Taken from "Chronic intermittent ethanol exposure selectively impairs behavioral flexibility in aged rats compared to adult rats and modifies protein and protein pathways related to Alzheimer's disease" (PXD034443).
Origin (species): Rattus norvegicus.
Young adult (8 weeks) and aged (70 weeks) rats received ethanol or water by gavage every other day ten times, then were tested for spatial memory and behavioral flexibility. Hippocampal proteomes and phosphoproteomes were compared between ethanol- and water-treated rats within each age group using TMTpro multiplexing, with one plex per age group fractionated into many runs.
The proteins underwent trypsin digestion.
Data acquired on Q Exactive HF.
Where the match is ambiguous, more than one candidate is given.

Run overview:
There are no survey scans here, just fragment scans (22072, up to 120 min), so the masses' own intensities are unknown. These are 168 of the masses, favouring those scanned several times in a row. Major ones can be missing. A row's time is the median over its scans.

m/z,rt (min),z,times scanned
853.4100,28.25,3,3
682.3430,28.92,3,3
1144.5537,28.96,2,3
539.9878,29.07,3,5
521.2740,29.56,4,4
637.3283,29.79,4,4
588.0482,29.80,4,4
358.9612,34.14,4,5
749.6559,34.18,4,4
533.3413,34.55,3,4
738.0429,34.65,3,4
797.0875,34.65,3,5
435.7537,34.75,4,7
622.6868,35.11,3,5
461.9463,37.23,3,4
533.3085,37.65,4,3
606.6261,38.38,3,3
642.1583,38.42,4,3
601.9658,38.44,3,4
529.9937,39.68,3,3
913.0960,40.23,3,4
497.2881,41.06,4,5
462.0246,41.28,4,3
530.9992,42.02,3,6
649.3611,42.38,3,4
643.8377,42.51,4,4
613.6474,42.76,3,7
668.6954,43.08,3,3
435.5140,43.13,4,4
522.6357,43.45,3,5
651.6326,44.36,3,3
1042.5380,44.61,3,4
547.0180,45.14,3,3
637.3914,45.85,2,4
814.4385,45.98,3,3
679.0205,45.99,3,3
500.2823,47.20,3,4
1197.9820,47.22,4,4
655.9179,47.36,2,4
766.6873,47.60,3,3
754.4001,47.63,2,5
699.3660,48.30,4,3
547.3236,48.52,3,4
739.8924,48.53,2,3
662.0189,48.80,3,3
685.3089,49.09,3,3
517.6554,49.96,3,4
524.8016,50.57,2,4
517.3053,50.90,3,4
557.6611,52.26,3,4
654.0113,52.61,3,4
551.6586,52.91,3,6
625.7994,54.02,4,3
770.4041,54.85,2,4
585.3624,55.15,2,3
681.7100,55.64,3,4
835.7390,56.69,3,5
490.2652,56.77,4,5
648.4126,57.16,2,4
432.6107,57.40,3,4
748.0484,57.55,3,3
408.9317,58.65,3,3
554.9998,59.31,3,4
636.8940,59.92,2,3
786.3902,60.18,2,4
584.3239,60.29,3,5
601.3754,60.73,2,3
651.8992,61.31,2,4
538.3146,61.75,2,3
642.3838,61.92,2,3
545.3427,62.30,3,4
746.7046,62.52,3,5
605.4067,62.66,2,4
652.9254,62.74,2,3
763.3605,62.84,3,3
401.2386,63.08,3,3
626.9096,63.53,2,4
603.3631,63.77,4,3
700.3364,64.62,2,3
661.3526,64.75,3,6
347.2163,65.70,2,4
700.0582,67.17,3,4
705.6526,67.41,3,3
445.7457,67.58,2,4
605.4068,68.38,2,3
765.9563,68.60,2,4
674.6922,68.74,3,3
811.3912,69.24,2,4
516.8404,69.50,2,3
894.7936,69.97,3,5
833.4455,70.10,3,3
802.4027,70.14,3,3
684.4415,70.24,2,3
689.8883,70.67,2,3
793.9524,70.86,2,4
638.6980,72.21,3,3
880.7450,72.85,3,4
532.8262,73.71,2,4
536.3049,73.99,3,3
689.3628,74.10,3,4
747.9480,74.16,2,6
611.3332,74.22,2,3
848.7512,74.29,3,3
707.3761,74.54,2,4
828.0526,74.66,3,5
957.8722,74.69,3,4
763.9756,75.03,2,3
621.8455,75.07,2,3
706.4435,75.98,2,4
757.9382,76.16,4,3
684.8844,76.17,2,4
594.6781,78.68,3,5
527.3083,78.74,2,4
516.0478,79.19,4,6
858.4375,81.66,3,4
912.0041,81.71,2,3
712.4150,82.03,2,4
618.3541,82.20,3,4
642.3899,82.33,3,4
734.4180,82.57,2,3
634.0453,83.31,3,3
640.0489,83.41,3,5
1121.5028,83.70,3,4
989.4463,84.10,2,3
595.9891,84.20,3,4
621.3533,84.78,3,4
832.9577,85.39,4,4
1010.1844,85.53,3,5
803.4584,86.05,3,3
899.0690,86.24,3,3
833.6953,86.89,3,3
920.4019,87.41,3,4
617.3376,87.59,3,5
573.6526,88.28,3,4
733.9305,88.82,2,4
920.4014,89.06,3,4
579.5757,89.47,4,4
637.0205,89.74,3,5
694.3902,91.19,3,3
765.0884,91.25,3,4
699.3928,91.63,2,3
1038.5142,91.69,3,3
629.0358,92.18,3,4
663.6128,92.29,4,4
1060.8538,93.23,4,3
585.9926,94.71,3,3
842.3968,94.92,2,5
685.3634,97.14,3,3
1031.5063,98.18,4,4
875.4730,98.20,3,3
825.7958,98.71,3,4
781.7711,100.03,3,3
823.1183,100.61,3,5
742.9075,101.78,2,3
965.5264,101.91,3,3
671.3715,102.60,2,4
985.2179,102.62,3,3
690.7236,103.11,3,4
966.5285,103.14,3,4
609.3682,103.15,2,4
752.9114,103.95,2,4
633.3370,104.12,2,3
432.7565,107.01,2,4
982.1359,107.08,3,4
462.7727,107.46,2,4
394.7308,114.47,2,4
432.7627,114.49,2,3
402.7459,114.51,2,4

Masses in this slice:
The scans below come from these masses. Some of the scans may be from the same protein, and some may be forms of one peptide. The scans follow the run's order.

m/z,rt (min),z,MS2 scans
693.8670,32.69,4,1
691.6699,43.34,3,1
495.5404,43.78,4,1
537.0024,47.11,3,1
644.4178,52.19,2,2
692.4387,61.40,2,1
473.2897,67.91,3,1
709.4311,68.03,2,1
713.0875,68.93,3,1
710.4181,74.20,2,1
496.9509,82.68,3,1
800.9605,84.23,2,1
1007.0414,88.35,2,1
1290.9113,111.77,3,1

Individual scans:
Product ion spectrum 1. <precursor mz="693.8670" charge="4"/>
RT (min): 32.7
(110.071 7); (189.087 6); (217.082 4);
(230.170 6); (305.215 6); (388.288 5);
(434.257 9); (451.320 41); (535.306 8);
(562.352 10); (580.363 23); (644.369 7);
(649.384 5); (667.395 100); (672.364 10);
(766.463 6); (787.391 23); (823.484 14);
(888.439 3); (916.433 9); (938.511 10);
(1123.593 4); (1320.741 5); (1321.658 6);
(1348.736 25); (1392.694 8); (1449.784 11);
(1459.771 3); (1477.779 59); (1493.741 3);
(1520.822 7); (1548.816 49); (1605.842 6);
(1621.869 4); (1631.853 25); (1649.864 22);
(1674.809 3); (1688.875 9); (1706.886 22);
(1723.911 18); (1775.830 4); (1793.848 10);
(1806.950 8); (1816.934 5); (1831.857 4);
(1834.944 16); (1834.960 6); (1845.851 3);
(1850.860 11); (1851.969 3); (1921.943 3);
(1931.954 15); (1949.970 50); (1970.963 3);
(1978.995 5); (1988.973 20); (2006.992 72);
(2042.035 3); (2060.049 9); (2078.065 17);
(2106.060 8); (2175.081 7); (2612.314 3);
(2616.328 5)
Leading candidate: [+304.2071]-ETHDEK[+304.2071]EATGQDGVSEK[+304.2071]
Assignment confidence: 99%
Ions assigned:
ion	m/z
y1+	451.320
y2+	580.363
y3+	667.395
y4+	766.463
y5+	823.484
y6+	938.511
y8+	1123.593
b1+	434.257
b2+	535.306
b3+	672.364
b4+	787.391
b5+	916.433
b6+	1348.736
b7+	1477.779
b8+	1548.816
b9+	1649.864
b10+	1706.886
b11+	1834.944
b12+	1949.970
b13+	2006.992
b14+	2106.060
y2-H2O+	562.352
y3-H2O+	649.384
b7-H2O+	1459.771
b9-H2O+	1631.853
b10-H2O+	1688.875
b11-H2O+	1816.934
b12-H2O+	1931.954
b13-H2O+	1988.973
b15-H2O+	2175.081
a3+	644.369
a5+	888.439
a6+	1320.741
a7+	1449.784
a8+	1520.822
a9+	1621.869
a11+	1806.950
a13+	1978.995
a14+	2078.065
int(SE-CO)	189.087
int(SE)	217.082
imm(H)	110.071
cleaved tag	305.215

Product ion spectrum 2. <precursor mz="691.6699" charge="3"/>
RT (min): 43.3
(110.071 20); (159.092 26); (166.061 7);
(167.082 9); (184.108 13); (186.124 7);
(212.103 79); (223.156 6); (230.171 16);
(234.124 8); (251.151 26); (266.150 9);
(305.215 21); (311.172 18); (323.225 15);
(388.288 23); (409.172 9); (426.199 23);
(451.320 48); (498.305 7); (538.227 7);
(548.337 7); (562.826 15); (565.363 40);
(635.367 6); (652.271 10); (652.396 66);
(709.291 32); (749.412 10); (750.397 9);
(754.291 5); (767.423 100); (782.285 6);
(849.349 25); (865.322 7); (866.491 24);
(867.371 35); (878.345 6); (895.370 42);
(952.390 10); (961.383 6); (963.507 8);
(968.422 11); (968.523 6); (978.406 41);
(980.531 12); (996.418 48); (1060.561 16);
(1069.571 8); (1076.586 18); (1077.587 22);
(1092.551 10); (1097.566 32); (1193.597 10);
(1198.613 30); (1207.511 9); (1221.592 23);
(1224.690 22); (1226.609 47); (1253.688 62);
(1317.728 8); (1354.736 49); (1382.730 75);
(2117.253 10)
Leading candidate: LHGDDNGWTPNVDSNK[+304.2071]
Assignment confidence: 99%
Ions assigned:
ion	m/z
y1+	451.320
y2+	565.363
y3+	652.396
y4+	767.423
y5+	866.491
y6+	980.531
y7+	1077.587
b2+	251.151
b4++	212.103
b5+	538.227
b6+	652.271
b7+	709.291
b8+	895.370
b9+	996.418
b11+	1207.511
y2-NH3+	548.337
y3-NH3+	635.367
y4-H2O+	749.412
y4-NH3+	750.397
y6-NH3+	963.507
y7-NH3+	1060.561
b8-NH3+	878.345
b9-H2O+	978.406
a2+	223.156
a8+	867.371
a9+	968.422
int(PNV)	311.172
int(PNVD)	426.199
imm(H)	110.071
imm(W)	159.092
cleaved tag	305.215

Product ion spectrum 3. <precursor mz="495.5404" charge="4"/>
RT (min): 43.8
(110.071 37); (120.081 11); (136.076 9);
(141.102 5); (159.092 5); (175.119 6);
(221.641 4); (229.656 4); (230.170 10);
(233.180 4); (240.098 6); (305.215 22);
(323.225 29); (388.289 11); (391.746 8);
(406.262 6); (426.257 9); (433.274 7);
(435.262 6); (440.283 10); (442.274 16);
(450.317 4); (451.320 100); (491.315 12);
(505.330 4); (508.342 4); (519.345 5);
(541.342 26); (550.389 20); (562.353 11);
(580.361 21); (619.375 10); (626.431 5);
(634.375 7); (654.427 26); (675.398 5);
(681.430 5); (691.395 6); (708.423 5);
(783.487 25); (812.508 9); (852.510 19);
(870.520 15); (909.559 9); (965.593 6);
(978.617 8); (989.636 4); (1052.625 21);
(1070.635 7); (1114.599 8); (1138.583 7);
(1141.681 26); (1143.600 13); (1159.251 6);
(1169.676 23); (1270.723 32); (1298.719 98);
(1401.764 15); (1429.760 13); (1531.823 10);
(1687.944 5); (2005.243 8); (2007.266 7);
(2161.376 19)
Leading candidate: [+304.2071]-TIHRPPYEMVK[+304.2071]
Assignment confidence: 99%
Ions assigned:
ion	m/z
y1+	451.320
y2+	550.389
y3+	681.430
b1+	406.262
b2+	519.345
b4+	812.508
b5+	909.559
b7+	1169.676
b8+	1298.719
b9+	1429.760
a7+	1141.681
a8+	1270.723
a9+	1401.764
imm(H)	110.071
imm(Y)	136.076
cleaved tag	305.215

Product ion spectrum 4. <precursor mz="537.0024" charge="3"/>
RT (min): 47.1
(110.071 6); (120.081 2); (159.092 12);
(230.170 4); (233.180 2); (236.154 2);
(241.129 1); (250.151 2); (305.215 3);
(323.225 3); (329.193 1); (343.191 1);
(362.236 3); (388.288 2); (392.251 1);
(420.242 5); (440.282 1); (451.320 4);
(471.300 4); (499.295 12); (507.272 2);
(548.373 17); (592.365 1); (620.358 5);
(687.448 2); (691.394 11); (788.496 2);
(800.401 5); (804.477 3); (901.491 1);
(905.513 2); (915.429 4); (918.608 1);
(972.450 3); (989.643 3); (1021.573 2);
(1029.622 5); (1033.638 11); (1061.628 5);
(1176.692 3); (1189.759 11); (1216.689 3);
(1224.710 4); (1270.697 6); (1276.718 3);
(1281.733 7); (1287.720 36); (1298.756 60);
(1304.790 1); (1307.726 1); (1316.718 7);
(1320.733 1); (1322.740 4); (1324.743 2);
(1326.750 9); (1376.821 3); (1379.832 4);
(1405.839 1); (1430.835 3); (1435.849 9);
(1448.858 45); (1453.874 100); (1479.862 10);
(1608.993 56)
Leading candidate: [+304.2071]-DSLALTRPK[+304.2071]
Assignment confidence: 90%
Ions assigned:
ion	m/z
y1+	451.320
y2+	548.373
y5+	918.608
y6+	989.643
y8+	1189.759
b1+	420.242
b2+	507.272
b3+	620.358
b4+	691.394
b5+	804.477
b7+	1061.628
y3-NH3+	687.448
y4-NH3+	788.496
a1+	392.251
a3+	592.365
a7+	1033.638
precursor+	1608.993
cleaved tag	305.215

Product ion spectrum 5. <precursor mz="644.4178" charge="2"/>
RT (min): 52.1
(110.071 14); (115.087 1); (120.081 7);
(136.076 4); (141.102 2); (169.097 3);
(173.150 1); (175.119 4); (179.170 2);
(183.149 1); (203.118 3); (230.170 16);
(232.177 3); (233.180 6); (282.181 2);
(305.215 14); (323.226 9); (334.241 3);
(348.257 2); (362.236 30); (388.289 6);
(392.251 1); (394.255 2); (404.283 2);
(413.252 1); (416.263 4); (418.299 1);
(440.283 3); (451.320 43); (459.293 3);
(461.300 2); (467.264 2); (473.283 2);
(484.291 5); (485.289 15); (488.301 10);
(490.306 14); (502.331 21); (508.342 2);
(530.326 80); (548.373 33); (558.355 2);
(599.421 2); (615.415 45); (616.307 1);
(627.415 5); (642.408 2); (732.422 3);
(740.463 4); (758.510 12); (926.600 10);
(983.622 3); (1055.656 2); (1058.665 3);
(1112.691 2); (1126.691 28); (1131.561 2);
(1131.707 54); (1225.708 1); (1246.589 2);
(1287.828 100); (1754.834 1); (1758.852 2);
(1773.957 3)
Leading candidate: [+304.2071]-GPALPPK[+304.2071]
Assignment confidence: 95%
Ions assigned:
ion	m/z
y1+	451.320
y2+	548.373
y4+	758.510
y6+	926.600
b1+	362.236
b2+	459.293
b3+	530.326
b5+	740.463
y3-H2O+	627.415
a1+	334.241
a3+	502.331
precursor+	1287.828
int(PAL)	282.181
cleaved tag	305.215

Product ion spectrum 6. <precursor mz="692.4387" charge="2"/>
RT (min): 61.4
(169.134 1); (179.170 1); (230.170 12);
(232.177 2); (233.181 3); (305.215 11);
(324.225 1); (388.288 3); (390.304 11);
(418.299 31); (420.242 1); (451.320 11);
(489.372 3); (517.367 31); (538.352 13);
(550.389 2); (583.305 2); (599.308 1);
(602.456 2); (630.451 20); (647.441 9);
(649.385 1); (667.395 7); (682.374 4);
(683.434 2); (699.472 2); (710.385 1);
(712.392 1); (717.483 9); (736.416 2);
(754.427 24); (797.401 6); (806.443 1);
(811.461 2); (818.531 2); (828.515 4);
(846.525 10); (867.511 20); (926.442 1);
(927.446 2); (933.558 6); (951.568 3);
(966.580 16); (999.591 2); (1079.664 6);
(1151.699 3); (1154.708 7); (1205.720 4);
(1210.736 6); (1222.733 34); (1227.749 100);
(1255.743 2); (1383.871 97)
Leading candidate: [+304.2071]-LVISESK[+304.2071]
Assignment confidence: 99%
Ions assigned:
ion	m/z
y1+	451.320
y2+	538.352
y3+	667.395
y4+	754.427
y5+	867.511
y6+	966.580
b1+	418.299
b2+	517.367
b3+	630.451
b4+	717.483
b5+	846.525
b6+	933.558
y3-H2O+	649.385
y4-H2O+	736.416
b4-H2O+	699.472
b5-H2O+	828.515
a1+	390.304
a2+	489.372
a3+	602.456
a5+	818.531
precursor-H2O++	683.434
precursor+	1383.871
cleaved tag	305.215

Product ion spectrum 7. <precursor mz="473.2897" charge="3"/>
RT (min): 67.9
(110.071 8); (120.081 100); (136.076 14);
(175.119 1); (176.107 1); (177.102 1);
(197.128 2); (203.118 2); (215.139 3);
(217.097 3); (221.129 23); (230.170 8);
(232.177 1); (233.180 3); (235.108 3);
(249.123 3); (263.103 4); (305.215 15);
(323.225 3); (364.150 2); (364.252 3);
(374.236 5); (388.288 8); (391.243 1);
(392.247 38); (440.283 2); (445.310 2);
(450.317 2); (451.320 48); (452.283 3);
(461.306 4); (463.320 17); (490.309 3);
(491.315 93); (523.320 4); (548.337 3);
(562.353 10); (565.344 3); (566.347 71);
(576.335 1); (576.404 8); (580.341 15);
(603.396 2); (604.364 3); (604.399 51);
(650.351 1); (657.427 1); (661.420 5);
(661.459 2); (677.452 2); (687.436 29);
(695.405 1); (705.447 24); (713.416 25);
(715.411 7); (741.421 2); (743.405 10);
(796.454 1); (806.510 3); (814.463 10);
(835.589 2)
Leading candidate: [+304.2071]-SVITFDK[+304.2071]
Assignment confidence: 99%
Ions assigned:
ion	m/z
y1+	451.320
y2+	566.347
y3+	713.416
y4+	814.463
b1+	392.247
b2+	491.315
b3+	604.399
b4+	705.447
y2-H2O+	548.337
y3-H2O+	695.405
y4-H2O+	796.454
b4-H2O+	687.436
a1+	364.252
a2+	463.320
a3+	576.404
a4+	677.452
int(IT-H2O)	197.128
int(IT)	215.139
int(TF-CO)	221.129
int(FD-CO)	235.108
int(TF)	249.123
int(FD)	263.103
int(TFD)	364.150
imm(F)	120.081
cleaved tag	305.215

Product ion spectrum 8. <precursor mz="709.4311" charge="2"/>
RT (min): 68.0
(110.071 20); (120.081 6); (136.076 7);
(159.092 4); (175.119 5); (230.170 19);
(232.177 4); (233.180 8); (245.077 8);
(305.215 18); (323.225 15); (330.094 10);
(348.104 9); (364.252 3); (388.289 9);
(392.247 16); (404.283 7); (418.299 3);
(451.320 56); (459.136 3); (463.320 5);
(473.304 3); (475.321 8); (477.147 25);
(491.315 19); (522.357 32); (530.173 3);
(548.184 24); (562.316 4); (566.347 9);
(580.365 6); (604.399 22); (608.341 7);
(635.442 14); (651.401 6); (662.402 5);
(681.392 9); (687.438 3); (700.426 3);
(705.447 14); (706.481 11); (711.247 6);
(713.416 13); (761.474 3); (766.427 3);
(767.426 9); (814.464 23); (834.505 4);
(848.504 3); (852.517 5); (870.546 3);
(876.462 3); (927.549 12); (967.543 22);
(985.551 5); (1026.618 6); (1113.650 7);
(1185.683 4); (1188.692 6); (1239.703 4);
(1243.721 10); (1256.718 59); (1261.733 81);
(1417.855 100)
Same neutral mass as scan 7, at another charge and at about the same time. The peaks in common include that scan's b1+, b2+, b3+, b4+, y1+, y2+, y3+ and y4+.
Leading candidate: [+304.2071]-SVITFDK[+304.2071]
Assignment confidence: 99%
Ions assigned:
ion	m/z
y1+	451.320
y2+	566.347
y3+	713.416
y4+	814.464
y5+	927.549
y6+	1026.618
b1+	392.247
b2+	491.315
b3+	604.399
b4+	705.447
b5+	852.517
b6+	967.543
b2-H2O+	473.304
b4-H2O+	687.438
b5-H2O+	834.505
a1+	364.252
a2+	463.320
precursor-H2O++	700.426
precursor+	1417.855
imm(F)	120.081
cleaved tag	305.215

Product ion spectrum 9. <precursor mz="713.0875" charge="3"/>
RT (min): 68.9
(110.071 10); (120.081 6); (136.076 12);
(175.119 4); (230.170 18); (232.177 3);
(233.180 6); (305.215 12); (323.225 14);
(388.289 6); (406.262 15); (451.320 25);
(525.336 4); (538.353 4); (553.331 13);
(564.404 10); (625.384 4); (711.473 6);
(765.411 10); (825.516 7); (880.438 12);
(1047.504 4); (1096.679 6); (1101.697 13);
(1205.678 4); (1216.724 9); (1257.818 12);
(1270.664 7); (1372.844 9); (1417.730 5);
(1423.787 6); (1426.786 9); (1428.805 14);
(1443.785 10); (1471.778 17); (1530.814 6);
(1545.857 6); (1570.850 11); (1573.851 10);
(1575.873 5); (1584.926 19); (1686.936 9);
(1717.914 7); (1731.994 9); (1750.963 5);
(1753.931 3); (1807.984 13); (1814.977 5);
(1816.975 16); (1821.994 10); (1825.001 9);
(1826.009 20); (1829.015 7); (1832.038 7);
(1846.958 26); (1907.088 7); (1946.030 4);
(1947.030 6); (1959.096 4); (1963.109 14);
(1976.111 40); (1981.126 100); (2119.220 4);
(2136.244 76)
Leading candidate: [+304.2071]-TFPDDK[+304.2071]NFLK[+304.2071]
Assignment confidence: 99%
Ions assigned:
ion	m/z
y1+	451.320
y2+	564.404
y3+	711.473
y4+	825.516
y5+	1257.818
y6+	1372.844
y8+	1584.926
y9+	1731.994
b1+	406.262
b2+	553.331
b4+	765.411
b5+	880.438
b7+	1426.786
b8+	1573.851
b9+	1686.936
a2+	525.336
a8+	1545.857
imm(F)	120.081
cleaved tag	305.215

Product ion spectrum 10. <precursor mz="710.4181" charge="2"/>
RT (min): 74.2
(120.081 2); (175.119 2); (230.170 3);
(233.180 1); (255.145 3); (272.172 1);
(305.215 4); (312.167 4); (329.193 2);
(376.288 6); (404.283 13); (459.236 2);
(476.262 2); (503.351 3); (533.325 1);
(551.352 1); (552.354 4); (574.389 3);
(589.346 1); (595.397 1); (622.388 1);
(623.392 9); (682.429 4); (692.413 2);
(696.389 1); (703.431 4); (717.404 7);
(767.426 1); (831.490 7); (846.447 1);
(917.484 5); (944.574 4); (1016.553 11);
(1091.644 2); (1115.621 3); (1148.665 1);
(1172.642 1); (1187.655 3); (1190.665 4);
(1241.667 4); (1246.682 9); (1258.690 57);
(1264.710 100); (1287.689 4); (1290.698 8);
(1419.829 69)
Leading candidate: [+304.2071]-VVAEQLFGPR
Assignment confidence: 99%
Ions assigned:
ion	m/z
y1+	175.119
y2+	272.172
y3+	329.193
y4+	476.262
y5+	589.346
y6+	717.404
y7+	846.447
y8+	917.484
y9+	1016.553
b1+	404.283
b2+	503.351
b3+	574.389
b4+	703.431
b5+	831.490
b6+	944.574
b7+	1091.644
b8+	1148.665
y2-NH3+	255.145
y3-NH3+	312.167
y4-NH3+	459.236
a1+	376.288
precursor+	1419.829
imm(F)	120.081
cleaved tag	305.215

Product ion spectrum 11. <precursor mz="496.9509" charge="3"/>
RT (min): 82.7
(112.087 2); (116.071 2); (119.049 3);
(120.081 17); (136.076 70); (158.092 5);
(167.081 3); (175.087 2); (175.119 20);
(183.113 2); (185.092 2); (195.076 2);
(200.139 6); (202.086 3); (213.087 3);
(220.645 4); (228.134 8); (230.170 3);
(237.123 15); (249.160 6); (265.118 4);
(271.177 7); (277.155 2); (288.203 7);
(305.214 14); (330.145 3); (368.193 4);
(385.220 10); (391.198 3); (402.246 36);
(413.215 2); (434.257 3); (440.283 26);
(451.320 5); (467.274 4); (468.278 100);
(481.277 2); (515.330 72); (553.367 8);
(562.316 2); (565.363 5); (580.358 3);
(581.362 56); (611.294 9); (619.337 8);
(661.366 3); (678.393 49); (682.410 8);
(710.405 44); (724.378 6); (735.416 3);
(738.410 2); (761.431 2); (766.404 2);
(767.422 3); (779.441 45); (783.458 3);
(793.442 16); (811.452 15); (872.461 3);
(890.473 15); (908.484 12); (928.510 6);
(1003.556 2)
Leading candidate: [+304.2071]-YLETYLNLR
Assignment confidence: 99%
Ions assigned:
ion	m/z
y1+	175.119
y2+	288.203
y3+	402.246
y4+	515.330
y5+	678.393
y6+	779.441
y7+	908.484
b1+	468.278
b2+	581.362
b3+	710.405
b4+	811.452
y1-NH3+	158.092
y2-NH3+	271.177
y3-NH3+	385.220
y5-NH3+	661.366
y6-H2O+	761.431
y7-H2O+	890.473
y8-H2O+	1003.556
b4-H2O+	793.442
a1+	440.283
a2+	553.367
a3+	682.410
a4+	783.458
int(LN-CO)	200.139
int(LN)	228.134
int(TY-CO)	237.123
int(YL-CO)	249.160
int(TY)	265.118
int(YL)	277.155
int(YLN)	391.198
imm(R-NH3)	112.087
imm(Y)	136.076
cleaved tag	305.214

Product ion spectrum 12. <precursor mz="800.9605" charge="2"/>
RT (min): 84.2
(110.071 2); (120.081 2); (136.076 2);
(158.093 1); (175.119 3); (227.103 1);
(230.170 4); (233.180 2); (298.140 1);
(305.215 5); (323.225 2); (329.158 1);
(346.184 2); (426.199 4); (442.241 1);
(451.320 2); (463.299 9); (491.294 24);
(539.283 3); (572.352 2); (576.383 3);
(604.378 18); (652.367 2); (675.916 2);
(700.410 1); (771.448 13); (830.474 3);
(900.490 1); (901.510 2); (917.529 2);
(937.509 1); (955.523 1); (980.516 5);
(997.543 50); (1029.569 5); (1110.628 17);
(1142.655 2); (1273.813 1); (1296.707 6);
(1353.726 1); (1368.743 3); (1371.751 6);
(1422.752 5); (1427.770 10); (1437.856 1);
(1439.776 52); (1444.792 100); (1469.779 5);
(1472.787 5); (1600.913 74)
Leading candidate: [+304.2071]-WIPEAQILGGGR
Assignment confidence: 99%
Ions assigned:
ion	m/z
y1+	175.119
y4+	346.184
y6+	572.352
y7+	700.410
y8+	771.448
y9+	900.490
y10+	997.543
y11+	1110.628
b1+	491.294
b2+	604.378
b4+	830.474
b5+	901.510
b6+	1029.569
b7+	1142.655
y1-NH3+	158.093
y4-NH3+	329.158
y5-NH3+	442.241
y10-NH3+	980.516
a1+	463.299
a2+	576.383
precursor+	1600.913
int(PEA)	298.140
int(PEAQ)	426.199
int(PEAQI)	539.283
int(PEAQIL)	652.367
cleaved tag	305.215

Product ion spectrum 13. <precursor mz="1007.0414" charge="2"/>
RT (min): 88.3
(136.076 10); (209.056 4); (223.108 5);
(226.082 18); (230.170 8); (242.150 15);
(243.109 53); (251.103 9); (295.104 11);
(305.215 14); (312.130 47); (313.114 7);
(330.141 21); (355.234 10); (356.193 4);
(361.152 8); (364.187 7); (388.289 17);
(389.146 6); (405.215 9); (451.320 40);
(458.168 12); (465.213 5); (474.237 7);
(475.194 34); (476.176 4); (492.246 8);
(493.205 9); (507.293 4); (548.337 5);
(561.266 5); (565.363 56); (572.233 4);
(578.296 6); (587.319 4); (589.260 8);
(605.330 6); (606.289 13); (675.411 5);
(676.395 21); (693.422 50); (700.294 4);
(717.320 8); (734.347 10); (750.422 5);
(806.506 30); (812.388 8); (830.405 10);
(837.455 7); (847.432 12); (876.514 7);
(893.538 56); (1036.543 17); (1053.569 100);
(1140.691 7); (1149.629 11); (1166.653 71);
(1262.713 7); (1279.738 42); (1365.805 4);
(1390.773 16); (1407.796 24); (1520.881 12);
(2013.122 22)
Leading candidate: NQSYLQLLC[+57.0215]SLQNK[+304.2071]
Assignment confidence: 99%
Ions assigned:
ion	m/z
y1+	451.320
y2+	565.363
y3+	693.422
y4+	806.506
y5+	893.538
y6+	1053.569
y7+	1166.653
y8+	1279.738
y9+	1407.796
y10+	1520.881
b2+	243.109
b3+	330.141
b4+	493.205
b5+	606.289
b6+	734.347
b7+	847.432
y2-NH3+	548.337
y3-H2O+	675.411
y3-NH3+	676.395
y5-NH3+	876.514
y6-NH3+	1036.543
y7-NH3+	1149.629
y8-NH3+	1262.713
y9-NH3+	1390.773
b2-NH3+	226.082
b3-H2O+	312.130
b3-NH3+	313.114
b4-H2O+	475.194
b4-NH3+	476.176
b5-NH3+	589.260
b6-NH3+	717.320
b7-NH3+	830.405
a4+	465.213
a5+	578.296
int(SY-CO)	223.108
int(LQ)	242.150
int(SY)	251.103
int(LQL)	355.234
int(LQN)	356.193
int(LC[+57.0215]S)	361.152
int(SYL)	364.187
int(YLQ)	405.215
int(LLC[+57.0215]S)	474.237
int(QSYL)	492.246
imm(Y)	136.076
cleaved tag	305.215

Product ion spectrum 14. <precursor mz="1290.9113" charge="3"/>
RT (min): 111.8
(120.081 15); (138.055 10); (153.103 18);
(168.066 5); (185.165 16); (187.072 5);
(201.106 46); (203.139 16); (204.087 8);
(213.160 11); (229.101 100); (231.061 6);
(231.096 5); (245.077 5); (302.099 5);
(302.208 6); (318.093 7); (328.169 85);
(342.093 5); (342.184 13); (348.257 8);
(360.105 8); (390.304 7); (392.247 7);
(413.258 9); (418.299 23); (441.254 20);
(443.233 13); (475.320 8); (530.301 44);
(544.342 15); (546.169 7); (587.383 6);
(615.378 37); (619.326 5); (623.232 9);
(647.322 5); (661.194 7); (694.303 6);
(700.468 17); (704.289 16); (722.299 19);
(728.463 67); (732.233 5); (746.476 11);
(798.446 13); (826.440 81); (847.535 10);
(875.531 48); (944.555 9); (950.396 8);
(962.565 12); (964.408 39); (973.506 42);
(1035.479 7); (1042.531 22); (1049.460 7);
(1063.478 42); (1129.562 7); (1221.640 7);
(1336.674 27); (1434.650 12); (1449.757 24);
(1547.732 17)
Leading candidate: [+304.2071]-LGS[+79.9663]AIFSSGDDLGEDDEDAPMITGFSDDVPMVIA
Assignment confidence: 90%
Ions assigned:
ion	m/z
y2+	203.139
y3+	302.208
y5+	530.301
b1+	418.299
b2+	475.320
b5+	826.440
b6+	973.506
b11+	1434.650
b12+	1547.732
b3-H3PO4+	544.342
b4-H3PO4+	615.378
b5-H3PO4+	728.463
b6-H3PO4+	875.531
b7-H3PO4+	962.565
b7-H2O+	1042.531
b8-H2O+	1129.562
b10-H3PO4+	1221.640
b11-H3PO4+	1336.674
b12-H3PO4+	1449.757
a1+	390.304
a5+	798.446
int(VI-CO)	185.165
int(GE)	187.072
int(PM-CO)	201.106
int(VI)	213.160
int(PM)	229.101
int(DD)	231.061
int(ED)	245.077
int(GED)	302.099
int(SDD)	318.093
int(VPM)	328.169
int(EDD-H2O)	342.093
int(PMI)	342.184
int(EDD)	360.105
int(PMVI)	441.254
int(PMIT)	443.233
int(PMITGF)	647.322
imm(F)	120.081

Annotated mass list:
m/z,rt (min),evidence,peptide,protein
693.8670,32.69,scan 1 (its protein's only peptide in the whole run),[+304.2071]-ETHDEK[+304.2071]EATGQDGVSEK[+304.2071],Chn3 (rests on one peptide)
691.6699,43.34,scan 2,LHGDDNGWTPNVDSNK[+304.2071],Nrp2
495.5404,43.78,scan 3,[+304.2071]-TIHRPPYEMVK[+304.2071],Mtmr12
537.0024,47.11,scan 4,[+304.2071]-DSLALTRPK[+304.2071],Sorl1
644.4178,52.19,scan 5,[+304.2071]-GPALPPK[+304.2071],Zwint
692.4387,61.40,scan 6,[+304.2071]-LVISESK[+304.2071],Zwint
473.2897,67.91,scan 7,[+304.2071]-SVITFDK[+304.2071],Sorl1
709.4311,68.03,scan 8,[+304.2071]-SVITFDK[+304.2071],Sorl1
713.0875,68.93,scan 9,[+304.2071]-TFPDDK[+304.2071]NFLK[+304.2071],Nrp2
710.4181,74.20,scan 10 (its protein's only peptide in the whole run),[+304.2071]-VVAEQLFGPR,Rlbp1 (rests on one peptide)
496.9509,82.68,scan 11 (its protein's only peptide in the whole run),[+304.2071]-YLETYLNLR,Pon2 (rests on one peptide)
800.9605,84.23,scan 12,[+304.2071]-WIPEAQILGGGR,Mtmr12
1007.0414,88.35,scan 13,NQSYLQLLC[+57.0215]SLQNK[+304.2071],Zwint
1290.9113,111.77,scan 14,[+304.2071]-LGS[+79.9663]AIFSSGDDLGEDDEDAPMITGFSDDVPMVIA,Sorl1

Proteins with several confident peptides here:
- Scans 2 and 9: 2 peptides of Neuropilin-2 (Nrp2, O35276). These scans cover residues 311-326 and 679-688 of its 925 residues.
- Scans 3 and 12: 2 peptides of Myotubularin-related protein 12 (Mtmr12, Q5FVM6). These scans cover residues 304-314 and 647-658 of its 748 residues.
- Scans 4, 7, 8 and 14: 3 peptides of Sortilin-related receptor (Sorl1, P0DSP1). These scans cover residues 123-131, 440-446 and 2182-2215 of its 2215 residues.
- Scans 5, 6 and 13: 3 peptides of Outer kinetochore KNL1 complex subunit ZWINT (Zwint, Q8VIL3). These scans cover residues 230-250 and 258-264 of its 266 residues.